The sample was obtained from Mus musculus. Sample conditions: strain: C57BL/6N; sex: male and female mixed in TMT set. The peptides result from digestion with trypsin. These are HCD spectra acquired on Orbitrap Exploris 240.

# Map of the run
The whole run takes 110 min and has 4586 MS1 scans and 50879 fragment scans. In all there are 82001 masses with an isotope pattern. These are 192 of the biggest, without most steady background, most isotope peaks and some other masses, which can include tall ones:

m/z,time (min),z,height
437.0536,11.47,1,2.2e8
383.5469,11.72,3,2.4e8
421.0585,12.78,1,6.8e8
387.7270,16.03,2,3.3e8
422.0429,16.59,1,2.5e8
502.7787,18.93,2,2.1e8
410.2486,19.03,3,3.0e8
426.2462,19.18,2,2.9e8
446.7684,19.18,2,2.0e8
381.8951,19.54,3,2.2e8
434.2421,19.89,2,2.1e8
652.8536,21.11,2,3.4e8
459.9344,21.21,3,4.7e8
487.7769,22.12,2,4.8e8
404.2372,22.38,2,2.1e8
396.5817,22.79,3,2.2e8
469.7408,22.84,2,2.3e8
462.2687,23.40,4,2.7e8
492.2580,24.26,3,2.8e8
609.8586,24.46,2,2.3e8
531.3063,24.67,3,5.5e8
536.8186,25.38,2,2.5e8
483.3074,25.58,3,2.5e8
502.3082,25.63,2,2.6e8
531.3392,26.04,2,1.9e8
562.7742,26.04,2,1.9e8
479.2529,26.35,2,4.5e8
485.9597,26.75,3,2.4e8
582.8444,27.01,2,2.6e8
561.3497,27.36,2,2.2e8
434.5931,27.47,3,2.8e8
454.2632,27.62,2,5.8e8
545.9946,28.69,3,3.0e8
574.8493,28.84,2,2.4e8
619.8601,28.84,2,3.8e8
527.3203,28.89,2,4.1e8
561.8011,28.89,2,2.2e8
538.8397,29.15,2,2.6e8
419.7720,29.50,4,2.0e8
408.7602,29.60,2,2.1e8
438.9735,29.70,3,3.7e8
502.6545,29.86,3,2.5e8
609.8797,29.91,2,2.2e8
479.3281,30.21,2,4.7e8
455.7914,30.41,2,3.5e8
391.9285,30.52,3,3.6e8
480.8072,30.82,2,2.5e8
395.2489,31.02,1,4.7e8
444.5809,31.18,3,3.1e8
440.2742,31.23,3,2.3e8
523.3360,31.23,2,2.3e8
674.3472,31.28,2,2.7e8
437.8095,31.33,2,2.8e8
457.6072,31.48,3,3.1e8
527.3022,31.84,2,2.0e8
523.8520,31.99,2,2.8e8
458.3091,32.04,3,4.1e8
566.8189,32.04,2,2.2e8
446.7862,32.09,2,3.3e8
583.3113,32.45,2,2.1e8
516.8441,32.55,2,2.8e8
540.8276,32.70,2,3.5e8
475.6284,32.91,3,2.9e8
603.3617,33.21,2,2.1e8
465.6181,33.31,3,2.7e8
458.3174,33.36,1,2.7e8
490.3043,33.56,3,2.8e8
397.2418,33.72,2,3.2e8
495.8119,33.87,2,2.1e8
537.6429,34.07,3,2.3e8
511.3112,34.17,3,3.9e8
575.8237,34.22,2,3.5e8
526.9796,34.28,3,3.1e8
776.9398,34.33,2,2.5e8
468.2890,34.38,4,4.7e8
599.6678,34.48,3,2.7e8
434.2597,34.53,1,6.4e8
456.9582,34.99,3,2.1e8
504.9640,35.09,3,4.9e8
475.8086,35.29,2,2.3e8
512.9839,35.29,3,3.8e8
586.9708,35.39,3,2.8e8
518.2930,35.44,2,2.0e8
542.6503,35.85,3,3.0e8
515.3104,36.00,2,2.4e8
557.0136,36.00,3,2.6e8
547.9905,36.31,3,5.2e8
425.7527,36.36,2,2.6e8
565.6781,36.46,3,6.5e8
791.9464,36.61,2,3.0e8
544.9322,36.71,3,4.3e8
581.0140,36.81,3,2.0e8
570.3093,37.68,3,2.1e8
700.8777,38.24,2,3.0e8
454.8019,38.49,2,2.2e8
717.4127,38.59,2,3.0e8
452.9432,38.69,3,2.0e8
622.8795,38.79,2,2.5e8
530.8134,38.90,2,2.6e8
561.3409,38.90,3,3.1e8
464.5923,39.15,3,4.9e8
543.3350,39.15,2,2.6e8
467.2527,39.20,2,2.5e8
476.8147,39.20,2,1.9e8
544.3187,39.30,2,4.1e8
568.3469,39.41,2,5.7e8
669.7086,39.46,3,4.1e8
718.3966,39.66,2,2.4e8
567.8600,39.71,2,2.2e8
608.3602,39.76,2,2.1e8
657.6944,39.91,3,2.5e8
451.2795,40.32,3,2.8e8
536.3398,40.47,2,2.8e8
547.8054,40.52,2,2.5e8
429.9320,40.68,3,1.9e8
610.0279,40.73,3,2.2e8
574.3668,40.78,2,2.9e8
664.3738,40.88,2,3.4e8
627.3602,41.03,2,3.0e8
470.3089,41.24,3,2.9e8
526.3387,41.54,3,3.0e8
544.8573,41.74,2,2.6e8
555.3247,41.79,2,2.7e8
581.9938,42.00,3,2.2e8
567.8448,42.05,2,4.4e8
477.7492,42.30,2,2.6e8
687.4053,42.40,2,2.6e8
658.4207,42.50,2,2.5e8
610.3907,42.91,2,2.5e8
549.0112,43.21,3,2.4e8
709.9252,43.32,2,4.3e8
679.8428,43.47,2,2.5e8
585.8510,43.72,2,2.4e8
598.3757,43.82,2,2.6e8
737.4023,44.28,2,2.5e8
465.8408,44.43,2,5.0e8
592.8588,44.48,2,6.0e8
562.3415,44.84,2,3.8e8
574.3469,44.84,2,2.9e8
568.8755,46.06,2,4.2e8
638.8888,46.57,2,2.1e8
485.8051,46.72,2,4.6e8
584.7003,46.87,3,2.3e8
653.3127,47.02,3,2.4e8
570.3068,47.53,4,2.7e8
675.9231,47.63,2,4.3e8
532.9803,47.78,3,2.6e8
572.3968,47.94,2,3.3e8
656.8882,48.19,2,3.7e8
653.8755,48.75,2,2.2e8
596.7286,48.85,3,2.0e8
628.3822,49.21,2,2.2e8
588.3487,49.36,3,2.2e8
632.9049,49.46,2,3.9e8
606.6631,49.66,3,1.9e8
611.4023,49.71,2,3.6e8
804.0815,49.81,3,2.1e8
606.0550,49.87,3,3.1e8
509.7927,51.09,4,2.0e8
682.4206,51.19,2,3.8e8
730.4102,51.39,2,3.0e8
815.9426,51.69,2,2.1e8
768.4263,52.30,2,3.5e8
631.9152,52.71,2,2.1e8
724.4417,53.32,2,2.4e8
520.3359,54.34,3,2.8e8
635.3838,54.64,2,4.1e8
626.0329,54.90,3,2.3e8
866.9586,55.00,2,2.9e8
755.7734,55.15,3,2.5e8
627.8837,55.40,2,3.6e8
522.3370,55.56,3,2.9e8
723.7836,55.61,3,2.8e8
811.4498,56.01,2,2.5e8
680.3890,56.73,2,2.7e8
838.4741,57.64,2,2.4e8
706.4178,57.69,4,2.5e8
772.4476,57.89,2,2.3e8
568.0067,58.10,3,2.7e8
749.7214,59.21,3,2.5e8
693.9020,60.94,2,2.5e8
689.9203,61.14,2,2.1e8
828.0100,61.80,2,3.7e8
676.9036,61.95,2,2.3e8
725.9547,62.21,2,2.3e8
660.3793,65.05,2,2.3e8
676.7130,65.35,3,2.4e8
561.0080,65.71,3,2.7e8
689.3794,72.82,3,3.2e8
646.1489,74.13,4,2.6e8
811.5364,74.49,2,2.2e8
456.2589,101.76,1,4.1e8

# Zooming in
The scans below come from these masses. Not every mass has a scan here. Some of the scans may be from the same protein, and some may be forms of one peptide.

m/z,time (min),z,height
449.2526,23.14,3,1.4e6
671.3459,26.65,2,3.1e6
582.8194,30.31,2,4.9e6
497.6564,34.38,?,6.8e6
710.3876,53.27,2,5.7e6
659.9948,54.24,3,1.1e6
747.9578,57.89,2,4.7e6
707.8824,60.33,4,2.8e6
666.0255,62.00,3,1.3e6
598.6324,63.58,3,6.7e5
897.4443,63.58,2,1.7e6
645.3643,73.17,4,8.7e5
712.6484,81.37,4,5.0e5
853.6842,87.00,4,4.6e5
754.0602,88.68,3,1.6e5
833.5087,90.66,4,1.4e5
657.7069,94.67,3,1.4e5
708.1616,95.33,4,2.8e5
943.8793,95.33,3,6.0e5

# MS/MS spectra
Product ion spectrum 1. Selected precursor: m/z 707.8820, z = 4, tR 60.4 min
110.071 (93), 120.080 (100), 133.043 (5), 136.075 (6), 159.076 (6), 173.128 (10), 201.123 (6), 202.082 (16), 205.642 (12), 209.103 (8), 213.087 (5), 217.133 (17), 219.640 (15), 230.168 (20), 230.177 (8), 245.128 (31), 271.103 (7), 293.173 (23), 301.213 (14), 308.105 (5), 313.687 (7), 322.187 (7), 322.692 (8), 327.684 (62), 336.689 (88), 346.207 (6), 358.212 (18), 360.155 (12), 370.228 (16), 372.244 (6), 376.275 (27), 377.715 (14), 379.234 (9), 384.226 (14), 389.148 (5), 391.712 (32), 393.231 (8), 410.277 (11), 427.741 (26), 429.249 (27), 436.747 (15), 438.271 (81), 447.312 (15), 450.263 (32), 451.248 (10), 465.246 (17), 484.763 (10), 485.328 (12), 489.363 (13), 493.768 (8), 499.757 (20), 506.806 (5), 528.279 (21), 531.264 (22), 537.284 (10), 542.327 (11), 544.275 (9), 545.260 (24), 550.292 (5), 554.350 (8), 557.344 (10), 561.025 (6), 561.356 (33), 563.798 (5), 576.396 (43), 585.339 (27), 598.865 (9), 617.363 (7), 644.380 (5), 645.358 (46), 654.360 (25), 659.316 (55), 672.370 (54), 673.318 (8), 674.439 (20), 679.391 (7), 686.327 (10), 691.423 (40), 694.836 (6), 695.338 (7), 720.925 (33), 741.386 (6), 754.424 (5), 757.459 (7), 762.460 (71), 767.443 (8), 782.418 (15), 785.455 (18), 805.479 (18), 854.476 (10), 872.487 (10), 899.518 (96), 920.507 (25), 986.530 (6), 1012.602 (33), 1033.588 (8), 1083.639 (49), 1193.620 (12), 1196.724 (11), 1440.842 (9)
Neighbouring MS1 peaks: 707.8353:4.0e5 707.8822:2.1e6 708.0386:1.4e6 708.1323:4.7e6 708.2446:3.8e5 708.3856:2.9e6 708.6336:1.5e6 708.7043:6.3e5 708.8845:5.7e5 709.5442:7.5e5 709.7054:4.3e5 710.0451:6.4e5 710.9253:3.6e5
Ion assignments: 110.071 [immonium H] | 120.080 [immonium F] | 159.076 [int. SA] | 173.128 [int. SI-CO] | 201.123 [int. SI] | 202.082 [int. SN] | 209.103 [int. HA] | 213.087 [int. DP] | 217.133 [int. PF-CO] | 219.640 [b2++] | 245.128 [int. PF] | 293.173 [b3++] | 322.187 [int. AIH] | 327.684 [b4-H2O++] | 336.689 [b4++] | 358.212 [int. PFI] | 360.155 [int. DPF] | 384.226 [b5-H2O++] | 393.231 [b5++] | 410.277 [a2] | 427.741 [b6-H2O++] | 429.249 [int. PFIA] | 436.747 [b6++] | 438.271 [b2] | 450.263 [y6++] | 484.763 [b7-H2O++] | 489.363 [y2] | 493.768 [b7++] | 506.806 [y7++] | 528.279 [b8-H2O++] | 537.284 [b8++] | 542.327 [y8++] | 557.344 [a3] | 563.798 [b9-H2O++] | 576.396 [y3] | 585.339 [b3] | 598.865 [y9++] | 654.360 [b4-H2O] | 672.370 [b4] | 679.391 [int. PFIAIH] | 686.327 [b11-NH3++] | 691.423 [y4] | 694.836 [b11++] | 695.338 [b11++ isotope] | 720.925 [y11++] | 757.459 [a5] | 762.460 [y5] | 767.443 [b5-H2O] | 785.455 [b5] | 854.476 [b6-H2O] | 872.487 [b6] | 899.518 [y6] | 986.530 [b7] | 1012.602 [y7] | 1083.639 [y8] | 1196.724 [y9] | 1440.842 [y11]
Proposed sequence: [TMT6plex]-AHFSISNSAEDPFIAIHADSK[TMT6plex]L
Conf.: almost certain
Source protein: Pancreatic alpha-amylase 2a5 (Amy2a5, P00688)

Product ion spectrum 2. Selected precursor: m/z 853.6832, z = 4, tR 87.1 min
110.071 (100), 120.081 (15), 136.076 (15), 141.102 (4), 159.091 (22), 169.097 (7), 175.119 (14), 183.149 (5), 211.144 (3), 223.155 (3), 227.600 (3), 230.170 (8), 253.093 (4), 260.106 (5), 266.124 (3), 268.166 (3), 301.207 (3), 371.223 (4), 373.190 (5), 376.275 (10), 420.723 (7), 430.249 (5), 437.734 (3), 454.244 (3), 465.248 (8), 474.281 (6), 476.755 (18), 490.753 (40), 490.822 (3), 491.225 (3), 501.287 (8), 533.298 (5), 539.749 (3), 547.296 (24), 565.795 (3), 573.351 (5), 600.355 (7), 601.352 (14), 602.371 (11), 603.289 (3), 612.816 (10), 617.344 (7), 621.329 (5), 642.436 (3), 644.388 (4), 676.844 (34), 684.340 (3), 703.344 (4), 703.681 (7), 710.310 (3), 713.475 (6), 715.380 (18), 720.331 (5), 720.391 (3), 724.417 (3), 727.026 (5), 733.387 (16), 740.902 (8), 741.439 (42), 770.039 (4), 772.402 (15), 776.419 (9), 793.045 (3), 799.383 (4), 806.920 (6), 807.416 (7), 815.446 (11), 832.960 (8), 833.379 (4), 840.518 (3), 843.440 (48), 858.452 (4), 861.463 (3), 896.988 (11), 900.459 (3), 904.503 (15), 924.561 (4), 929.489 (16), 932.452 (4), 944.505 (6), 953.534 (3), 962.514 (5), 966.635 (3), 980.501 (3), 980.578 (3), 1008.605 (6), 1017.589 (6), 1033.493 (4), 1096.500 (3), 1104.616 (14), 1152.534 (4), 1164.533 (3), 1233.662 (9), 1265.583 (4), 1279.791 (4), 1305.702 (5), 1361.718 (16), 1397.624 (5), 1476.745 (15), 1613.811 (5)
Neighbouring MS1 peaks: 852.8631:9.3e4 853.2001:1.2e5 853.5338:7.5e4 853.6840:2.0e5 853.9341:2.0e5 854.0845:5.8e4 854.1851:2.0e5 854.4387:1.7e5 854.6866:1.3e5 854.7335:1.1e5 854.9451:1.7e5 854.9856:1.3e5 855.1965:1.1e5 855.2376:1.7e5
Ion assignments: 110.071 [immonium H] | 120.081 [immonium F] | 136.076 [immonium Y] | 141.102 [int. PA-CO] | 159.091 [immonium W] | 169.097 [int. PA] | 175.119 [y1] | 230.170 [cleaved tag] | 253.093 [int. HD] | 260.106 [int. MQ] | 266.124 [int. GAH] | 268.166 [int. PAV] | 301.207 [b1] | 371.223 [y6++] | 373.190 [int. LMQ] | 430.249 [b2] | 454.244 [int. PAVW] | 474.281 [y3] | 490.753 [b8++] | 501.287 [b3] | 547.296 [b9++] | 573.351 [y4] | 600.355 [b4] | 612.816 [b10++] | 644.388 [y5] | 676.844 [b11++] | 684.340 [b16+++] | 703.344 [b17+++] | 703.681 [b17+++ isotope] | 715.380 [b5] | 724.417 [y6-NH3] | 727.026 [b18+++] | 733.387 [b12++] | 741.439 [y6] | 770.039 [b19+++] | 772.402 [b6] | 806.920 [b13++] | 807.416 [b13++ isotope] | 815.446 [a7] | 843.440 [b7] | 904.503 [y7] | 980.501 [b8] | 1017.589 [y8] | 1104.616 [y9] | 1233.662 [y10] | 1361.718 [y12] | 1476.745 [y13] | 1613.811 [y14]
Proposed sequence: [TMT6plex]-AEAVDGAHLMQIFWHDGAESLYPAVWLR
Conf.: almost certain
Source protein: Gamma-butyrobetaine dioxygenase (Bbox1, Q924Y0)

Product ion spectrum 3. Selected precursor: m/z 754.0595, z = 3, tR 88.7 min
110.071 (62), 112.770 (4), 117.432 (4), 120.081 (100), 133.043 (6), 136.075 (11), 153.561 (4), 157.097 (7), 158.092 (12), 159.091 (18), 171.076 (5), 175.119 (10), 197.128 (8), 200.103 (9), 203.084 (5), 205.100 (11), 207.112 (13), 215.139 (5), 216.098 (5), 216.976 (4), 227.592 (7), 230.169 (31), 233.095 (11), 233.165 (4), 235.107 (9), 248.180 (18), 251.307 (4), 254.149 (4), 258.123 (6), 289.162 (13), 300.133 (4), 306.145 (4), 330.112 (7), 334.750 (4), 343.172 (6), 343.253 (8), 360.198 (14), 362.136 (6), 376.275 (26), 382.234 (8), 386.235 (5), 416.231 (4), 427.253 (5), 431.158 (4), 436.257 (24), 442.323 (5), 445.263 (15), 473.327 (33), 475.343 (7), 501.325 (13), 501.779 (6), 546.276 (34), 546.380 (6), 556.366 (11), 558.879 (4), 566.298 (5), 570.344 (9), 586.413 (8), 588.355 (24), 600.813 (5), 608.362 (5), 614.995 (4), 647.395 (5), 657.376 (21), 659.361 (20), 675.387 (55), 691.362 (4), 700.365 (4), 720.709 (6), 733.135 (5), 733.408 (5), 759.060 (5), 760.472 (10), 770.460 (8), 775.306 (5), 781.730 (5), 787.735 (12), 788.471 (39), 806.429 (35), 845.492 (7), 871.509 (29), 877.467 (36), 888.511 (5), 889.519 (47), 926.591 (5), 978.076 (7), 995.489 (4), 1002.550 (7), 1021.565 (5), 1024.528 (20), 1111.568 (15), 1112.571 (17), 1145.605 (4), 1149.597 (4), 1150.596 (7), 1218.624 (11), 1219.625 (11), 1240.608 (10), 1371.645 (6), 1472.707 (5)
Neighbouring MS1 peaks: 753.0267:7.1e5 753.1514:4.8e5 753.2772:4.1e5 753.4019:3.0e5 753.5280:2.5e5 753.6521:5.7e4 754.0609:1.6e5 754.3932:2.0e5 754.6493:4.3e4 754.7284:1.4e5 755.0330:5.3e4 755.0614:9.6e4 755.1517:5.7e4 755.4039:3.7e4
Ion assignments: 120.081 [immonium F] | 158.092 [y1-NH3] | 159.091 [immonium W] | 175.119 [y1] | 197.128 [int. LT-H2O] | 205.100 [int. TM-CO] | 207.112 [int. SF-CO] | 215.139 [int. LT] | 230.169 [cleaved tag] | 233.095 [int. TM] | 235.107 [int. SF] | 258.123 [int. WA] | 289.162 [y3] | 306.145 [int. SFA] | 343.172 [y4-NH3] | 343.253 [b1] | 360.198 [y4] | 362.136 [int. TME] | 473.327 [a3] | 501.325 [b3] | 546.276 [y5] | 570.344 [b4-H2O] | 588.355 [b4] | 647.395 [a5] | 657.376 [b5-H2O] | 659.361 [y6] | 675.387 [b5] | 760.472 [a6] | 770.460 [b6-H2O] | 788.471 [b6] | 806.429 [y7] | 871.509 [b7-H2O] | 877.467 [y8] | 889.519 [b7] | 1002.550 [b8-H2O] | 1024.528 [y9] | 1111.568 [y10] | 1112.571 [y10 isotope] | 1149.597 [b9] | 1218.624 [b10-H2O] | 1219.625 [b10-H2O isotope] | 1240.608 [y11] | 1371.645 [y12] | 1472.707 [y13]
Proposed sequence: [TMT6plex]-LSASSLTMESFAFLWAGGR
Conf.: almost certain
Source protein: Heterogeneous nuclear ribonucleoprotein U (Hnrnpu, Q8VEK3)

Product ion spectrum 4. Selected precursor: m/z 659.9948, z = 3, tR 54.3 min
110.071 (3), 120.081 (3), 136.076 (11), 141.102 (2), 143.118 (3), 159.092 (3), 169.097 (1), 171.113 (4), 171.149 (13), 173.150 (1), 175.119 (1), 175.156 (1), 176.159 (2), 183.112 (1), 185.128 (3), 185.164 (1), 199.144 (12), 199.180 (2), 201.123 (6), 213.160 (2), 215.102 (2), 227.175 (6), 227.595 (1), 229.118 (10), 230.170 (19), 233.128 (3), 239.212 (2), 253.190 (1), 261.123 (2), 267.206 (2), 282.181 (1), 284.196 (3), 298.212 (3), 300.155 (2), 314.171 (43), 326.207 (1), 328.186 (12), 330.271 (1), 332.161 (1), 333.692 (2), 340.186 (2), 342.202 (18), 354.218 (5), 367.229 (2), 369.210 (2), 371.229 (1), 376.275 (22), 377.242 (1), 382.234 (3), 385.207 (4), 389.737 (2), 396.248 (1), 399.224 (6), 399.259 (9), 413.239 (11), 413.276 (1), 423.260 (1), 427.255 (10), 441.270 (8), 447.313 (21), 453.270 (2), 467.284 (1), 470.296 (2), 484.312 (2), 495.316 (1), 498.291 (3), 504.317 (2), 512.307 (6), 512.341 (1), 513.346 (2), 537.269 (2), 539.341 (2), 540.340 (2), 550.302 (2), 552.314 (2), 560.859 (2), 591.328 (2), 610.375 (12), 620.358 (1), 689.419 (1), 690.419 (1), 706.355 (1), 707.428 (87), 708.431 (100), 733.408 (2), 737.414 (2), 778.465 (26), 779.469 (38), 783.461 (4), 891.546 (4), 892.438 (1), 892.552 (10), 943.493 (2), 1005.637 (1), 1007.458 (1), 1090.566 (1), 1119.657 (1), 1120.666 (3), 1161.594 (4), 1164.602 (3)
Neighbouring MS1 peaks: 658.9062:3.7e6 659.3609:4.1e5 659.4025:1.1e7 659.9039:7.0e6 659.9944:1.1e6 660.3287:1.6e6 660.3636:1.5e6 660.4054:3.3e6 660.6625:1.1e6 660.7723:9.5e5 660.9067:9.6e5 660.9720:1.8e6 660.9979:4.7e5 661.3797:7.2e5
Ion assignments: 110.071 [immonium H] | 136.076 [immonium Y] | 159.092 [immonium W] | 175.119 [y1] | 230.170 [cleaved tag] | 333.692 [b4++] | 367.229 [b1] | 369.210 [b5++] | 591.328 [y5] | 706.355 [y6] | 737.414 [b5] | 892.438 [y7] | 1007.458 [y8]
Proposed sequence: [TMT6plex]-HLEGAYADWDVVMSR
Conf.: highly likely
Source protein: Gamma-butyrobetaine dioxygenase (Bbox1, Q924Y0)

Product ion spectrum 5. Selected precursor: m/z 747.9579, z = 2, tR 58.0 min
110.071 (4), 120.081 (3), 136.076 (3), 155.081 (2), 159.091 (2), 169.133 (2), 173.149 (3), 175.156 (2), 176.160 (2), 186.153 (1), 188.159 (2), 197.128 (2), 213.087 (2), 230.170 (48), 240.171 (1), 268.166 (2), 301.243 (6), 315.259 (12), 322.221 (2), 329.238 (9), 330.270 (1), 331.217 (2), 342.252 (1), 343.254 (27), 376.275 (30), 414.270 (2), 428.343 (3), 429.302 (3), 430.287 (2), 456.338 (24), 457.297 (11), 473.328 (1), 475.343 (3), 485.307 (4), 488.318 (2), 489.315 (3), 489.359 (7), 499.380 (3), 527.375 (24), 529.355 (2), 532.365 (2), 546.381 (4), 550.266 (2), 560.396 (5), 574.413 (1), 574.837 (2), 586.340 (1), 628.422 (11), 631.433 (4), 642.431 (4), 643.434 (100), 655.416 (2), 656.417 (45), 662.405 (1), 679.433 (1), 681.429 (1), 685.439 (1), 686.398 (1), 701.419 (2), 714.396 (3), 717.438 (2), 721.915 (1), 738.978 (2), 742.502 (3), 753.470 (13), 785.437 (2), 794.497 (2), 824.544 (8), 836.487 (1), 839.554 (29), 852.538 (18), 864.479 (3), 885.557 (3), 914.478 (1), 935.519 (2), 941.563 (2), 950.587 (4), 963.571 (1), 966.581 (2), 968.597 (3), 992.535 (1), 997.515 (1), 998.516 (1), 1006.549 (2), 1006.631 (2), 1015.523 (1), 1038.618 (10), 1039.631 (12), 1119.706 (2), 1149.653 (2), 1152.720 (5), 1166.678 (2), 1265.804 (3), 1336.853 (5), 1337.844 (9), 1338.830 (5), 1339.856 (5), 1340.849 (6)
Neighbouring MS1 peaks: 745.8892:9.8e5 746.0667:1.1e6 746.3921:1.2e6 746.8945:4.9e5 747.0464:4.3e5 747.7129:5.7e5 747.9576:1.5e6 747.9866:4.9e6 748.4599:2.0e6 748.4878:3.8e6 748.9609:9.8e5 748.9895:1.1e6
Ion assignments: 120.081 [immonium F] | 136.076 [immonium Y] | 230.170 [cleaved tag] | 301.243 [a1] | 329.238 [b1] | 376.275 [y1] | 429.302 [a2] | 457.297 [b2] | 489.359 [y2] | 560.396 [y3] | 631.433 [y4] | 701.419 [b4] | 794.497 [y5] | 836.487 [a5] | 864.479 [b5] | 935.519 [b6] | 941.563 [y6] | 1006.549 [b7] | 1038.618 [y7] | 1149.653 [y8-NH3] | 1166.678 [y8]
Proposed sequence: [TMT6plex]-VQPFYAALK[TMT6plex]
Conf.: almost certain
Source protein: Gamma-butyrobetaine dioxygenase (Bbox1, Q924Y0)
Likely also present: [TMT6plex]-LLAEPVPGIK[TMT6plex] [z=2] - 456.338 [b2] | 527.375 [b3] | 546.381 [y3] | 643.434 [y4] | 656.417 [b4] | 742.502 [y5] | 753.470 [b5] | 839.554 [y6] | 852.538 [b6] | 968.597 [y7] | 1039.631 [y8] | 1152.720 [y9]

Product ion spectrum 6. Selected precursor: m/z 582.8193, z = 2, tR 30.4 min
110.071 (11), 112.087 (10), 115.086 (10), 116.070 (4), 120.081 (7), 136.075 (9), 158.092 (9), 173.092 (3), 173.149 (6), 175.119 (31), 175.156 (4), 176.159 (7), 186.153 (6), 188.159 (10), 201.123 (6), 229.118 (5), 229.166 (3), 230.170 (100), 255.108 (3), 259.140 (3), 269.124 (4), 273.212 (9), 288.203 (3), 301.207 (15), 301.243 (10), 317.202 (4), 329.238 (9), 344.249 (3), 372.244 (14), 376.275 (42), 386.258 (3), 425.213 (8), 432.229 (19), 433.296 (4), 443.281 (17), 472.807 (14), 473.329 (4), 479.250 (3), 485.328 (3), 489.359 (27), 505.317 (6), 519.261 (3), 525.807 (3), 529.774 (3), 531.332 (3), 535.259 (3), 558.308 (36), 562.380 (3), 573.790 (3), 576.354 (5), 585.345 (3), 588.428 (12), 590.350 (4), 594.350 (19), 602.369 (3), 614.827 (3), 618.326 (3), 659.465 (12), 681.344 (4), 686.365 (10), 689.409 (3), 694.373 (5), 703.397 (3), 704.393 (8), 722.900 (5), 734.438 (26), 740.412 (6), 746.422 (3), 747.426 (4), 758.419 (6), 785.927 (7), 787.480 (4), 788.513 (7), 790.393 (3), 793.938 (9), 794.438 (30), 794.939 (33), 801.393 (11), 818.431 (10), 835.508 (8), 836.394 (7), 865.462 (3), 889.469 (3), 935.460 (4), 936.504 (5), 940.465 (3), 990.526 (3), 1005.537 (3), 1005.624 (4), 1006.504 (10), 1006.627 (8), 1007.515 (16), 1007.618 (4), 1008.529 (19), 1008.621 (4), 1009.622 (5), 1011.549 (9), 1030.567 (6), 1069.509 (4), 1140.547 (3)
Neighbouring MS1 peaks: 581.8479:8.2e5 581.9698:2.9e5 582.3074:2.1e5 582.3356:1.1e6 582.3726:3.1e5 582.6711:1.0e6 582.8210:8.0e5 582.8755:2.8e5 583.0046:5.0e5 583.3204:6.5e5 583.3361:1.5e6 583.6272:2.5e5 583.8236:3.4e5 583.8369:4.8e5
Ion assignments: 112.087 [immonium R-NH3] | 120.081 [immonium F] | 158.092 [y1-NH3] | 175.119 [y1] | 230.170 [cleaved tag] | 259.140 [y2-NH3] | 301.243 [a1] | 329.238 [b1] | 443.281 [b2] | 590.350 [b3] | 704.393 [b4] | 818.431 [b5] | 836.394 [y7] | 889.469 [b6] | 990.526 [b7]
Proposed sequence: [TMT6plex]-VNFNNATR
Conf.: highly likely
Source protein: Gamma-butyrobetaine dioxygenase (Bbox1, Q924Y0)

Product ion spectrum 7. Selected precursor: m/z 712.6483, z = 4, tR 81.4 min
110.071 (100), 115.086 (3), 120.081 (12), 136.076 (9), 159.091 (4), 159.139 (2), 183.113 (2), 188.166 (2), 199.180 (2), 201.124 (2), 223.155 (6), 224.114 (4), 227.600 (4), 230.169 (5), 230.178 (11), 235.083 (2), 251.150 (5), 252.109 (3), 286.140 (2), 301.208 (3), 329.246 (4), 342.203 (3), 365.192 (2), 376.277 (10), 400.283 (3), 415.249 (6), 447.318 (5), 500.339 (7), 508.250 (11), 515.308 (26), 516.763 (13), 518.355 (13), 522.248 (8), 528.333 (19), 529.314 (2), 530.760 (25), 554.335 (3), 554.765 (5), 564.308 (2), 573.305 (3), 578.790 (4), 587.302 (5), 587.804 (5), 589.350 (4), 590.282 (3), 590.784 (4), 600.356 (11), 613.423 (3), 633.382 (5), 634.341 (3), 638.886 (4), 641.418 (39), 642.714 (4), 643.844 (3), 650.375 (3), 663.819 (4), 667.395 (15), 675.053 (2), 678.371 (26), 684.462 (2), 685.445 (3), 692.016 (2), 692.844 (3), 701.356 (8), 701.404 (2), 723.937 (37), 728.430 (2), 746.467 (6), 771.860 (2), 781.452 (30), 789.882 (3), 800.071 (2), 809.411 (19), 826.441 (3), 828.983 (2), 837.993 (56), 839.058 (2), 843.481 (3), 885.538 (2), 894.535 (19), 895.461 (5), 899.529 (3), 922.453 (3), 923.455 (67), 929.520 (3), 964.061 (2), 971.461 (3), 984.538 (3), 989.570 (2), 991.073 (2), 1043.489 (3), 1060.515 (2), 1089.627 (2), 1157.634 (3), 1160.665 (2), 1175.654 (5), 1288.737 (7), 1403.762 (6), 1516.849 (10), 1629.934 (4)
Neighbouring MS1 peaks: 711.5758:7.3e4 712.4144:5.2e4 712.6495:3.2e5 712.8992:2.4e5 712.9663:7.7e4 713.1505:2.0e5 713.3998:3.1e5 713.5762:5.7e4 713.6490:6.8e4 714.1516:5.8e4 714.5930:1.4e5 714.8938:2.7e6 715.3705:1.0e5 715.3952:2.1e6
Ion assignments: 110.071 [immonium H] | 120.081 [immonium F] | 136.076 [immonium Y] | 223.155 [int. HL-CO] | 224.114 [int. NH-CO] | 230.169 [cleaved tag] | 251.150 [int. HL] | 252.109 [int. NH] | 286.140 [int. DIG] | 329.246 [b1] | 342.203 [int. LID] | 365.192 [int. NHL] | 376.277 [y1] | 400.283 [b2] | 447.318 [y2] | 500.339 [y3-H2O] | 515.308 [b3] | 518.355 [y3] | 522.248 [b7-NH3++] | 530.760 [b7++] | 578.790 [b8-NH3++] | 587.302 [b8++] | 587.804 [b8++ isotope] | 589.350 [y9++] | 633.382 [y4] | 638.886 [y10++] | 643.844 [b9++] | 650.375 [a4] | 667.395 [y11++] | 678.371 [b4] | 692.844 [b10-NH3++] | 701.356 [b10++] | 723.937 [y12++] | 746.467 [y5] | 781.452 [y13++] | 809.411 [b5] | 828.983 [y14-H2O++] | 837.993 [y14++] | 885.538 [y6-NH3] | 894.535 [y15++] | 895.461 [a6] | 923.455 [b6] | 1043.489 [b7-NH3] | 1060.515 [b7] | 1089.627 [y8-NH3] | 1160.665 [y9-NH3]
Proposed sequence: [TMT6plex]-VADYMNHLIDIGVAGFRLDAAK[TMT6plex]
Conf.: almost certain
Source protein: Pancreatic alpha-amylase 2a5 (Amy2a5, P00688)

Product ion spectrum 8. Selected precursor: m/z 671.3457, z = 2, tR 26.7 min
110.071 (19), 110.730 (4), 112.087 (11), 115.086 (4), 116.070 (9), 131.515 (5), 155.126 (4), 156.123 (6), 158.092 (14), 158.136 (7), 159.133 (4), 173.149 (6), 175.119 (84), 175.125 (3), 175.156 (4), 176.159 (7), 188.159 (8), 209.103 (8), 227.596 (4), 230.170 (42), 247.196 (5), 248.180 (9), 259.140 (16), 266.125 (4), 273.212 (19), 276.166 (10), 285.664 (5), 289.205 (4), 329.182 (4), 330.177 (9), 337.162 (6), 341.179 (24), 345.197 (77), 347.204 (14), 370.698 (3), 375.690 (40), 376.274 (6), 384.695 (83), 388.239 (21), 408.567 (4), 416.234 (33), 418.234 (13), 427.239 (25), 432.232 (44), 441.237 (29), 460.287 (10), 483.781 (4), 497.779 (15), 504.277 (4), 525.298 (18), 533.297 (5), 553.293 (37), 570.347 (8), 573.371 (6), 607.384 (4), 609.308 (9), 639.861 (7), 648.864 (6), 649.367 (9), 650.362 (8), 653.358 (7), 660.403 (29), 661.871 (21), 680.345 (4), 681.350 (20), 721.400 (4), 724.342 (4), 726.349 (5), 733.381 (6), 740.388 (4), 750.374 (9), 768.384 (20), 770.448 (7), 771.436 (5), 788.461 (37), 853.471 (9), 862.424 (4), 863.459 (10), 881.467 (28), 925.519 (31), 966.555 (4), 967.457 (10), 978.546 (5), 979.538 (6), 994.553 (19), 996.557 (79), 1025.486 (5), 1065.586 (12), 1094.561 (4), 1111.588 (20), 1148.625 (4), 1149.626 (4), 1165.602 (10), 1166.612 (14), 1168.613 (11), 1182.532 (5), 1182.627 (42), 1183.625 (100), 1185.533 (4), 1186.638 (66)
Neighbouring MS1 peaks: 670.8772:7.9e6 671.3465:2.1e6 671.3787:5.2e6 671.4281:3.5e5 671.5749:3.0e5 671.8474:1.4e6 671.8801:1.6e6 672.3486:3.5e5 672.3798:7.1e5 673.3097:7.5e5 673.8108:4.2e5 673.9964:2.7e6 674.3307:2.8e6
Ion assignments: 112.087 [immonium R-NH3] | 158.092 [y1-NH3] | 175.119 [y1] | 230.170 [cleaved tag] | 289.205 [a1] | 504.277 [y4] | 609.308 [b3] | 680.345 [b4] | 733.381 [y7] | 862.424 [y8] | 967.457 [b7] | 1025.486 [y9]
Proposed sequence: [TMT6plex]-SYEAGTEISR
Conf.: highly likely
Source protein: Gamma-butyrobetaine dioxygenase (Bbox1, Q924Y0)
Likely also present: [TMT6plex]-DAHQSLLATR [z=2] - 276.166 [y2] | 347.204 [y3] | 416.234 [b2] | 460.287 [y4] | 553.293 [b3] | 573.371 [y5] | 660.403 [y6] | 681.350 [b4] | 768.384 [b5] | 788.461 [y7] | 881.467 [b6] | 925.519 [y8] | 994.553 [b7] | 996.557 [y9] | 1065.586 [b8]

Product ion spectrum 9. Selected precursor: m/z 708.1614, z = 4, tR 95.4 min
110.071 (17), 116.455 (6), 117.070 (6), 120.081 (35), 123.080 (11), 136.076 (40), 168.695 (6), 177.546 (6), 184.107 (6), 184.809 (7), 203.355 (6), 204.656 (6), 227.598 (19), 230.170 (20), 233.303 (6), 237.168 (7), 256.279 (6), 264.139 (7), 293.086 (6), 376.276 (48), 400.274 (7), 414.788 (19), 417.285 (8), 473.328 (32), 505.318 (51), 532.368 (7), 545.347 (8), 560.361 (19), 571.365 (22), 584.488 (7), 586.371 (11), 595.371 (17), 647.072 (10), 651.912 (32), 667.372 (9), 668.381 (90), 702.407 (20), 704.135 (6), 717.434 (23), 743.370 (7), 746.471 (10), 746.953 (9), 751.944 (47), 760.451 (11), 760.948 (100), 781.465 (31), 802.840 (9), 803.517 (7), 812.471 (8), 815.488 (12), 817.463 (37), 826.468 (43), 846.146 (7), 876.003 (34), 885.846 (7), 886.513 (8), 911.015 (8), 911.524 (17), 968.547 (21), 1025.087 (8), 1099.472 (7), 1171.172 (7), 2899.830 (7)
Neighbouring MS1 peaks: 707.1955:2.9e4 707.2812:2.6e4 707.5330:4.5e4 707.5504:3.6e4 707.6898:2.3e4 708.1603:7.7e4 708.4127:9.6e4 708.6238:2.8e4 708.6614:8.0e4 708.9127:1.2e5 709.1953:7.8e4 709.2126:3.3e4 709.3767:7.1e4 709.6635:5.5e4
Ion assignments: 136.076 [immonium Y] | 230.170 [cleaved tag] | 376.276 [y1] | 414.788 [b3++] | 505.318 [y2] | 586.371 [b6-H2O++] | 595.371 [b6++] | 651.912 [b7++] | 668.381 [y3] | 717.434 [b8++] | 751.944 [b9-H2O++] | 760.948 [b9++] | 781.465 [y4] | 817.463 [b10-H2O++] | 826.468 [b10++] | 876.003 [b11++] | 911.524 [b12++] | 968.547 [b13++] | 1025.087 [b14++]
Proposed sequence: [TMT6plex]-QIK[TMT6plex]PYTLMSMVANLLYEK[TMT6plex]
Conf.: almost certain
Source protein: Proteasome subunit beta type-3 (Psmb3, Q9R1P1)

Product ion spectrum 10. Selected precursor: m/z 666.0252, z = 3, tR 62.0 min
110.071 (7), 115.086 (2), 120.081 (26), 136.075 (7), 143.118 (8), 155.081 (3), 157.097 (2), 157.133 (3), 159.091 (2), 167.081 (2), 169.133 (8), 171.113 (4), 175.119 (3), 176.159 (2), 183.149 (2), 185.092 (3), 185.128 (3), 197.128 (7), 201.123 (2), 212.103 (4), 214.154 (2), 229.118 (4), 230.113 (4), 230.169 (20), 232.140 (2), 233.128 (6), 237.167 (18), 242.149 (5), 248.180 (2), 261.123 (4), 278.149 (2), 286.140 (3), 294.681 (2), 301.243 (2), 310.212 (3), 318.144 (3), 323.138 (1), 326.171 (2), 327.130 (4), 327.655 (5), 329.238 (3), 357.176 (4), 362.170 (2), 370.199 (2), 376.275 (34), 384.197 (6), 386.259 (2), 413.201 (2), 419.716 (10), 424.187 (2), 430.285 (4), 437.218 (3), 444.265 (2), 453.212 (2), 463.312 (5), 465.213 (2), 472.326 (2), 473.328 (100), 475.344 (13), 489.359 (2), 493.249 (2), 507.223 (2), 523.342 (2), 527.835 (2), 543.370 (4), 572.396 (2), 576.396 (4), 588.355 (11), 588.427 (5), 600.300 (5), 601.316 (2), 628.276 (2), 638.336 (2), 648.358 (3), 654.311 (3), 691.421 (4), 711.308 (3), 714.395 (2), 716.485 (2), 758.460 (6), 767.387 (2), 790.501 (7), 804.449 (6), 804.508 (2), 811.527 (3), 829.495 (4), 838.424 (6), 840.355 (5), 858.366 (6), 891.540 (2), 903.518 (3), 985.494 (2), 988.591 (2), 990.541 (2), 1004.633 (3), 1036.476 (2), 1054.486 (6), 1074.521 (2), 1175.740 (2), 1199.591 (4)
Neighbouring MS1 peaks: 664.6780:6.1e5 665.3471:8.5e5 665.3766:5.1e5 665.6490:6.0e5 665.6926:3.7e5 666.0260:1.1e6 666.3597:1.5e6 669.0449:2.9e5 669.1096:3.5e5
Ion assignments: 120.081 [immonium F] | 136.075 [immonium Y] | 143.118 [int. GL-CO] | 155.081 [int. GP] | 157.133 [int. IA-CO] | 169.133 [int. PV-CO] | 171.113 [int. GL] | 185.128 [int. IA] | 197.128 [int. PV] | 201.123 [int. LD-CO] | 229.118 [int. LD] | 230.169 [cleaved tag] | 233.128 [int. PY-CO] | 237.167 [y2++] | 242.149 [int. IAG] | 261.123 [int. PY] | 286.140 [int. GLD] | 294.681 [y3++] | 310.212 [int. PVI] | 318.144 [int. GPY] | 326.171 [int. EPV] | 357.176 [int. AGLD] | 376.275 [y1] | 424.187 [int. PYY] | 437.218 [a4] | 465.213 [b4] | 473.328 [y2] | 588.355 [y3] | 628.276 [b5] | 711.308 [b6-H2O] | 758.460 [y5] | 829.495 [y6] | 840.355 [b7-H2O] | 858.366 [b7] | 1036.476 [b9-H2O] | 1054.486 [b9]
Proposed sequence: FGPYYTEPVIAGLDPK[TMT6plex]
Conf.: almost certain
Source protein: Proteasome subunit beta type-3 (Psmb3, Q9R1P1)

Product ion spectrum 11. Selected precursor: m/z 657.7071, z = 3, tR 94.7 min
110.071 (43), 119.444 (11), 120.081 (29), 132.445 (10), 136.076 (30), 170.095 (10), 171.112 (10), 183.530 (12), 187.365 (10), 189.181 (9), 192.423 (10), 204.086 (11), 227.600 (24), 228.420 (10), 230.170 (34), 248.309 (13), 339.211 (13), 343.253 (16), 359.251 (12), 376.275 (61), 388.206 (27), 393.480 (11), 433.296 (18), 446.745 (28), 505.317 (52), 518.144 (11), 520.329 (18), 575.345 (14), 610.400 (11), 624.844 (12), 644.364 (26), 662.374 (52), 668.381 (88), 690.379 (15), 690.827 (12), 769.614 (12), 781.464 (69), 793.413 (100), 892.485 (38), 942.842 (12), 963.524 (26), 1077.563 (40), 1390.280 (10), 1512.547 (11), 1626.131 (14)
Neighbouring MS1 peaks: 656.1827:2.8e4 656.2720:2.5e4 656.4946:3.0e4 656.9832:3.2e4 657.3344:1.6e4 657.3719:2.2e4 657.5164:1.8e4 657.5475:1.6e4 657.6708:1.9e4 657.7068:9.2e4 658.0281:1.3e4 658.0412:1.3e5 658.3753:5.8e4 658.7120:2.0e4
Compared with scan 9, the neutral mass is about 858.52 Da lighter. Recurring here: that scan's y1, y2, y3 and y4.
Ion assignments: 136.076 [immonium Y] | 171.112 [int. VA] | 230.170 [cleaved tag] | 359.251 [y1-NH3] | 376.275 [y1] | 505.317 [y2] | 575.345 [b3] | 644.364 [b4-H2O] | 662.374 [b4] | 668.381 [y3] | 690.379 [y10-NH3++] | 781.464 [y4] | 793.413 [b5] | 892.485 [b6] | 963.524 [b7] | 1077.563 [b8]
Proposed sequence: [TMT6plex]-TLMSMVANLLYEK[TMT6plex]
Conf.: almost certain
Source protein: Proteasome subunit beta type-3 (Psmb3, Q9R1P1)

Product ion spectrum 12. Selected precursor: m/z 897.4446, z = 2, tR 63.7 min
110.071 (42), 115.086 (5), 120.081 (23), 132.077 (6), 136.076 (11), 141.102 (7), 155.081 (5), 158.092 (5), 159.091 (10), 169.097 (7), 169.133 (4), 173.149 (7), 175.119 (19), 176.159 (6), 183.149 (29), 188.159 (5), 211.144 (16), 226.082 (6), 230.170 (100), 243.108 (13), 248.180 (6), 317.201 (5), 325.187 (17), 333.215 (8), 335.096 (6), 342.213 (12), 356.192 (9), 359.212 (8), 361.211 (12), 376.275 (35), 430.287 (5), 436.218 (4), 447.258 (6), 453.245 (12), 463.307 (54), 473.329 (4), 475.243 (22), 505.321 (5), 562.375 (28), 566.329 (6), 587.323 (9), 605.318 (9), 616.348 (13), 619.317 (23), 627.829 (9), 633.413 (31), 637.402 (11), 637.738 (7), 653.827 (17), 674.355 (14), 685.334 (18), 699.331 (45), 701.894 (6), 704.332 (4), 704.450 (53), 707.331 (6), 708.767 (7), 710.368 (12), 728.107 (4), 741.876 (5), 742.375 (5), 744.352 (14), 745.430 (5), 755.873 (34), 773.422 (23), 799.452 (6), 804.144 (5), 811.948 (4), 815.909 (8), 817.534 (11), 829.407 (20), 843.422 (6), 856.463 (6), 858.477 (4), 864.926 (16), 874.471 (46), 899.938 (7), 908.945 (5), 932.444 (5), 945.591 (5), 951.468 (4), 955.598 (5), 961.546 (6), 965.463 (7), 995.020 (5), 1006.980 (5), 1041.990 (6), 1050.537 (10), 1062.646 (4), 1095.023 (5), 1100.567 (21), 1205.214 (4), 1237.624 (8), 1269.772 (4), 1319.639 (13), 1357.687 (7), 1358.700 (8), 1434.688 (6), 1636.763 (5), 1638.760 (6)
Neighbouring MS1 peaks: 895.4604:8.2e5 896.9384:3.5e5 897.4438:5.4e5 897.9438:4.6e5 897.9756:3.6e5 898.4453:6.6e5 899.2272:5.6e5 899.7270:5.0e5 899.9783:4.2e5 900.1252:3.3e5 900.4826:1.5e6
Ion assignments: 120.081 [immonium F] | 158.092 [y1-NH3] | 159.091 [immonium W] | 175.119 [y1] | 230.170 [cleaved tag] | 333.215 [a1] | 361.211 [b1] | 447.258 [a2] | 475.243 [y3] | 744.352 [b5] | 843.422 [b6] | 951.468 [y7] | 1050.537 [y8] | 1319.639 [b10]
Proposed sequence: [TMT6plex]-MNPGDVITFDNWR
Conf.: highly likely
Source protein: Gamma-butyrobetaine dioxygenase (Bbox1, Q924Y0)

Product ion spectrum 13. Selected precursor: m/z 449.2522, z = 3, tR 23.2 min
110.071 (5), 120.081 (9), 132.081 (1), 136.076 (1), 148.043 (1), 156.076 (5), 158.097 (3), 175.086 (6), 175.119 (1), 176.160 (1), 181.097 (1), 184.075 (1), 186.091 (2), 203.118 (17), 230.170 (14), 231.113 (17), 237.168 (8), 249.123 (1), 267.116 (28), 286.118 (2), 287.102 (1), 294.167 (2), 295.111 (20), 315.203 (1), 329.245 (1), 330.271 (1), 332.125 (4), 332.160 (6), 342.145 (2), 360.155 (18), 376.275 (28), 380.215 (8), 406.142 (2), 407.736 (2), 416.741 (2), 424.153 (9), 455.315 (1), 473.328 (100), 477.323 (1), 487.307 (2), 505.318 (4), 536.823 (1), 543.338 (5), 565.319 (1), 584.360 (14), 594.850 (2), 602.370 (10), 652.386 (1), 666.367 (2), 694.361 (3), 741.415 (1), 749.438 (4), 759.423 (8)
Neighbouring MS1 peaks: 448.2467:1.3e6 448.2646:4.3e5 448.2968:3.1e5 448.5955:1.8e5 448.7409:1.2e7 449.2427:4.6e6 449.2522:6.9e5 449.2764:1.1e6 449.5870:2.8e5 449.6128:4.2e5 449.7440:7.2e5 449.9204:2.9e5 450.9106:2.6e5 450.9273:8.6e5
Ion assignments: 110.071 [immonium H] | 120.081 [immonium F] | 230.170 [cleaved tag] | 294.167 [b2] | 376.275 [y1] | 487.307 [y2-H2O] | 505.318 [y2] | 565.319 [b5] | 652.386 [y3] | 666.367 [a6] | 694.361 [b6]
Proposed sequence: RHLTGEFEK[TMT6plex]
Conf.: more likely than not
Source protein: GTP-binding nuclear protein Ran (Ran, P62827) (or a close relative), if the peptide is right

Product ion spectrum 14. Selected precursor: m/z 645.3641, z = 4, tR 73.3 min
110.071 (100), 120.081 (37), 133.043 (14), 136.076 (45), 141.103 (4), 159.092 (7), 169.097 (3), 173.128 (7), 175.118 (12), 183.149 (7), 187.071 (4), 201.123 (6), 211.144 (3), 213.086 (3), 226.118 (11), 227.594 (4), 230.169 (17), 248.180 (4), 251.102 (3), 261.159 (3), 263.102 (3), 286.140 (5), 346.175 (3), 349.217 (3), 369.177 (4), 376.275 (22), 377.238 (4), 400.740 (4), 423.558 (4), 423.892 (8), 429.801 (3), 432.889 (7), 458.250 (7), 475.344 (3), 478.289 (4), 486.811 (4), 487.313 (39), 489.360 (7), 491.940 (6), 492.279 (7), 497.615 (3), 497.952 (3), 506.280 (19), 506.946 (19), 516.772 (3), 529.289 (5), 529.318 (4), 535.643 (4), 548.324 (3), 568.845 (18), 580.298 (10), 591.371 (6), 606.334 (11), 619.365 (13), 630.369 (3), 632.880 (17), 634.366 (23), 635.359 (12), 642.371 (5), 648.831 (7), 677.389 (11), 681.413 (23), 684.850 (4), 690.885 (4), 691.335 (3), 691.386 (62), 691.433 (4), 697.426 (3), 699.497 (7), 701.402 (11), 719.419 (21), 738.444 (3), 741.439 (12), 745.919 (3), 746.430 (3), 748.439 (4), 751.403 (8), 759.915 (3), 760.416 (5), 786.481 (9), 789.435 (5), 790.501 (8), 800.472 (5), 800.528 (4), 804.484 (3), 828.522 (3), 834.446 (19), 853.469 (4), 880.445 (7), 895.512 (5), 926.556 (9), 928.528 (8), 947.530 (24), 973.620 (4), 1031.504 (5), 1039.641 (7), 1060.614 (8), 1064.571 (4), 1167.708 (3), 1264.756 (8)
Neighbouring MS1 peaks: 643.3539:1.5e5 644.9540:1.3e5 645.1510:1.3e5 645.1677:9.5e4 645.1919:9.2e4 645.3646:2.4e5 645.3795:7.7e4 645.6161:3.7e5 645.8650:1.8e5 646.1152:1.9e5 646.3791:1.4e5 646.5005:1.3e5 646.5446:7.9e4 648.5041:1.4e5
Ion assignments: 110.071 [immonium H] | 120.081 [immonium F] | 136.076 [immonium Y] | 175.118 [y1] | 187.071 [int. AD] | 286.140 [int. VAD] | 429.801 [b4++] | 487.313 [b5++] | 506.946 [b9+++] | 568.845 [b6++] | 606.334 [y6] | 634.366 [b7++] | 677.389 [b14+++] | 691.386 [b8++] | 719.419 [y7] | 751.403 [b9-NH3++] | 759.915 [b9++] | 760.416 [b9++ isotope] | 834.446 [y8] | 947.530 [y9] | 973.620 [b5] | 1060.614 [y10]
Proposed sequence: [TMT6plex]-TK[TMT6plex]VADYMNHLIDIGVAGFR
Conf.: highly likely
Source protein: Pancreatic alpha-amylase 2a5 (Amy2a5, P00688) (or a close relative)

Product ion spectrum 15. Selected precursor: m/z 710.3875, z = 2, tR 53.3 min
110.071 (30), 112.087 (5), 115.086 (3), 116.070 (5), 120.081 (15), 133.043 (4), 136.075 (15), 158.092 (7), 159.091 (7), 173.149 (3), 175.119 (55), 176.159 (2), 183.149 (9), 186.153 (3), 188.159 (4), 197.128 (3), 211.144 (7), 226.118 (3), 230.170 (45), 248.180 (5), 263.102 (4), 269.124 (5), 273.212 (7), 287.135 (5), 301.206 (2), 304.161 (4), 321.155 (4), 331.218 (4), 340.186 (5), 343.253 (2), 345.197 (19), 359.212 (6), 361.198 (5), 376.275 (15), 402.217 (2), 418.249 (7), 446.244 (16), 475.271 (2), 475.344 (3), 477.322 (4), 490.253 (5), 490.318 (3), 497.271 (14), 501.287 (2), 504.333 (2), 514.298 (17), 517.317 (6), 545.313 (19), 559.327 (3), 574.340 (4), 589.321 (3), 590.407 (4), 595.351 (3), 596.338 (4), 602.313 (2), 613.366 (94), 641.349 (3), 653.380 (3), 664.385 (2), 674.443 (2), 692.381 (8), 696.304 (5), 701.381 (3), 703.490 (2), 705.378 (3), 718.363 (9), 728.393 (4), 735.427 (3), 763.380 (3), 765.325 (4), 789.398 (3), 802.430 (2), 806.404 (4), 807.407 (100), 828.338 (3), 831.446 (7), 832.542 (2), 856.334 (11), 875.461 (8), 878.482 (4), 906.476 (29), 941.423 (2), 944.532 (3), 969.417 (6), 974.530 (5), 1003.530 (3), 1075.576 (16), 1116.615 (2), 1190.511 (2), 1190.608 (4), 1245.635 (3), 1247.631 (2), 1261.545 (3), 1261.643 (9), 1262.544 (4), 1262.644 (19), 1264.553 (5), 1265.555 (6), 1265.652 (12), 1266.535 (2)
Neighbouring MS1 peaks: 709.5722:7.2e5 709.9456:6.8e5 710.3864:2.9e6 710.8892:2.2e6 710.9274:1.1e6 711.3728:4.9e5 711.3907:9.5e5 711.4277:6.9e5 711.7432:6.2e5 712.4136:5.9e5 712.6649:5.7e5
Ion assignments: 112.087 [immonium R-NH3] | 120.081 [immonium F] | 158.092 [y1-NH3] | 175.119 [y1] | 183.149 [int. PI-CO] | 197.128 [int. VP] | 211.144 [int. PI] | 230.170 [cleaved tag] | 263.102 [int. FD] | 287.135 [y2-NH3] | 304.161 [y2] | 340.186 [int. PIE] | 345.197 [b1] | 418.249 [a2] | 446.244 [b2] | 497.271 [y4-NH3] | 514.298 [y4] | 517.317 [a3] | 545.313 [b3] | 595.351 [y5-H2O] | 596.338 [y5-NH3] | 613.366 [y5] | 664.385 [a4] | 692.381 [b4] | 701.381 [precursor-H2O++] | 728.393 [y6] | 789.398 [b5-H2O] | 807.407 [b5] | 875.461 [y7] | 878.482 [a6] | 906.476 [b6] | 974.530 [y8] | 1003.530 [b7] | 1075.576 [y9] | 1116.615 [b8]
Proposed sequence: [TMT6plex]-DTVFDVPIER
Conf.: almost certain
Source protein: Gamma-butyrobetaine dioxygenase (Bbox1, Q924Y0)

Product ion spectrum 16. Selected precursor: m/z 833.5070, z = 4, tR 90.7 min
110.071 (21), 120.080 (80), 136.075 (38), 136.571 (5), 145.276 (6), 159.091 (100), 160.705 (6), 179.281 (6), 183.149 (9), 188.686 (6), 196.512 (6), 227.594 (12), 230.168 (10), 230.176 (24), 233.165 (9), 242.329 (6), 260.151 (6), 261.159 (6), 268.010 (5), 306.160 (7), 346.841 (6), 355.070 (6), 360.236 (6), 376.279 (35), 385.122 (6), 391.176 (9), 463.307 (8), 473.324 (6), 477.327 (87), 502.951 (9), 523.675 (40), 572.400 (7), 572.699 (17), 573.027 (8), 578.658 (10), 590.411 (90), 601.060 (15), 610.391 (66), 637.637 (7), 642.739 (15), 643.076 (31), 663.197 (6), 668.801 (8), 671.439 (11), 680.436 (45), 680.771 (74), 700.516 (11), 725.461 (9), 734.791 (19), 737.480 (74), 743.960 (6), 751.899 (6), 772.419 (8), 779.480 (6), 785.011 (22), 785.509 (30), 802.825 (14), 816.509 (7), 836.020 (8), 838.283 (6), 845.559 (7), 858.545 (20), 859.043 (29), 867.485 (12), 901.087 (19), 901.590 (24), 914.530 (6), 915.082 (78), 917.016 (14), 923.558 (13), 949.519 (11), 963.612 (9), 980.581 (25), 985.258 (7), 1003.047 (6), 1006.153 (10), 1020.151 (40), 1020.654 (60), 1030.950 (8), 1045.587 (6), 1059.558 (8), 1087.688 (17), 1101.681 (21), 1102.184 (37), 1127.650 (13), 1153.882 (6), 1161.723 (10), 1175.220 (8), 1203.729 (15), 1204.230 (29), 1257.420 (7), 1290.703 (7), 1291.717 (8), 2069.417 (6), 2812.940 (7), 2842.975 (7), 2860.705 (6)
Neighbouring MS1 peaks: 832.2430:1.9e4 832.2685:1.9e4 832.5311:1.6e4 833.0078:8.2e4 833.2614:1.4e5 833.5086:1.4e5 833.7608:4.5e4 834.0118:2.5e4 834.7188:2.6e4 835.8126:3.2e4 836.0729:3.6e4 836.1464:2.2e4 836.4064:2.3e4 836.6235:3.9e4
Ion assignments: 120.080 [immonium F] | 136.075 [immonium Y] | 159.091 [immonium W] | 233.165 [int. FL-CO] | 261.159 [int. FL] | 360.236 [y4-H2O++] | 376.279 [y1] | 391.176 [int. FGW] | 477.327 [y2] | 523.675 [b8+++] | 572.400 [y3-H2O] | 572.699 [b9+++] | 590.411 [y3] | 610.391 [b10+++] | 642.739 [b11+++] | 643.076 [b11+++ isotope] | 680.436 [b12+++] | 680.771 [b12+++ isotope] | 700.516 [b2] | 734.791 [b13+++] | 737.480 [y4] | 785.011 [b8++] | 785.509 [b8++ isotope] | 802.825 [b15+++] | 858.545 [b9++] | 859.043 [b9++ isotope] | 915.082 [b10++] | 923.558 [y5] | 963.612 [b11++] | 980.581 [y6] | 985.258 [b19+++] | 1020.151 [b12++] | 1020.654 [b12++ isotope] | 1101.681 [b13++] | 1102.184 [b13++ isotope] | 1127.650 [y7] | 1175.220 [b14++] | 1203.729 [b15++] | 1204.230 [b15++ isotope] | 1290.703 [y8] | 1291.717 [y8 isotope]
Proposed sequence: [TMT6plex]-LK[TMT6plex]PGLEK[TMT6plex]DFLPLYFGWFLTK[TMT6plex] selected as M+2
Conf.: almost certain
Source protein: 2',3'-cyclic-nucleotide 3'-phosphodiesterase (Cnp, P16330)

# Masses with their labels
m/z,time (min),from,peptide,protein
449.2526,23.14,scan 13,RHLTGEFEK[TMT6plex] (uncertain),"Ran (or a close relative), if the peptide is right"
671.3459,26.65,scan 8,[TMT6plex]-SYEAGTEISR,Bbox1
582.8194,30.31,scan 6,[TMT6plex]-VNFNNATR,Bbox1
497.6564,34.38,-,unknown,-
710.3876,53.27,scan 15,[TMT6plex]-DTVFDVPIER,Bbox1
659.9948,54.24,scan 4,[TMT6plex]-HLEGAYADWDVVMSR,Bbox1
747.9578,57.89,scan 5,[TMT6plex]-VQPFYAALK[TMT6plex],Bbox1
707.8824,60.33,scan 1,[TMT6plex]-AHFSISNSAEDPFIAIHADSK[TMT6plex]L,Amy2a5
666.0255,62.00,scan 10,FGPYYTEPVIAGLDPK[TMT6plex],Psmb3
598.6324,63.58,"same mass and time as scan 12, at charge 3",[TMT6plex]-MNPGDVITFDNWR,Bbox1
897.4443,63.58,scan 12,[TMT6plex]-MNPGDVITFDNWR,Bbox1
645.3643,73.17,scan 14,[TMT6plex]-TK[TMT6plex]VADYMNHLIDIGVAGFR,Amy2a5 (or a close relative)
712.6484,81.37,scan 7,[TMT6plex]-VADYMNHLIDIGVAGFRLDAAK[TMT6plex],Amy2a5
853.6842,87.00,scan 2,[TMT6plex]-AEAVDGAHLMQIFWHDGAESLYPAVWLR,Bbox1
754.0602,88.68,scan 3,[TMT6plex]-LSASSLTMESFAFLWAGGR,Hnrnpu
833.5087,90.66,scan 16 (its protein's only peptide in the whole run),[TMT6plex]-LK[TMT6plex]PGLEK[TMT6plex]DFLPLYFGWFLTK[TMT6plex] selected as M+2,Cnp (rests on one peptide)
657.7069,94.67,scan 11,[TMT6plex]-TLMSMVANLLYEK[TMT6plex],Psmb3
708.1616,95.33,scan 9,[TMT6plex]-QIK[TMT6plex]PYTLMSMVANLLYEK[TMT6plex],Psmb3
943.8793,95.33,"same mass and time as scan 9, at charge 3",[TMT6plex]-QIK[TMT6plex]PYTLMSMVANLLYEK[TMT6plex],Psmb3

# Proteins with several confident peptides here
- Scans 1, 7 and 14: 3 peptides of Pancreatic alpha-amylase 2a5 (Amy2a5, P00688). These scans cover residues 189-212 and 487-508 of its 508 residues. 1 of the peptides could also come from a close relative.
- Scans 2, 4, 5, 6, 8, 12 and 15: 7 peptides of Gamma-butyrobetaine dioxygenase (Bbox1, Q924Y0). These scans cover residues 8-35, 289-315, 332-344 and 351-375 of its 387 residues.
- Scans 9, 10 and 11: 3 peptides of Proteasome subunit beta type-3 (Psmb3, Q9R1P1). These scans cover residues 81-98 and 100-115 of its 205 residues.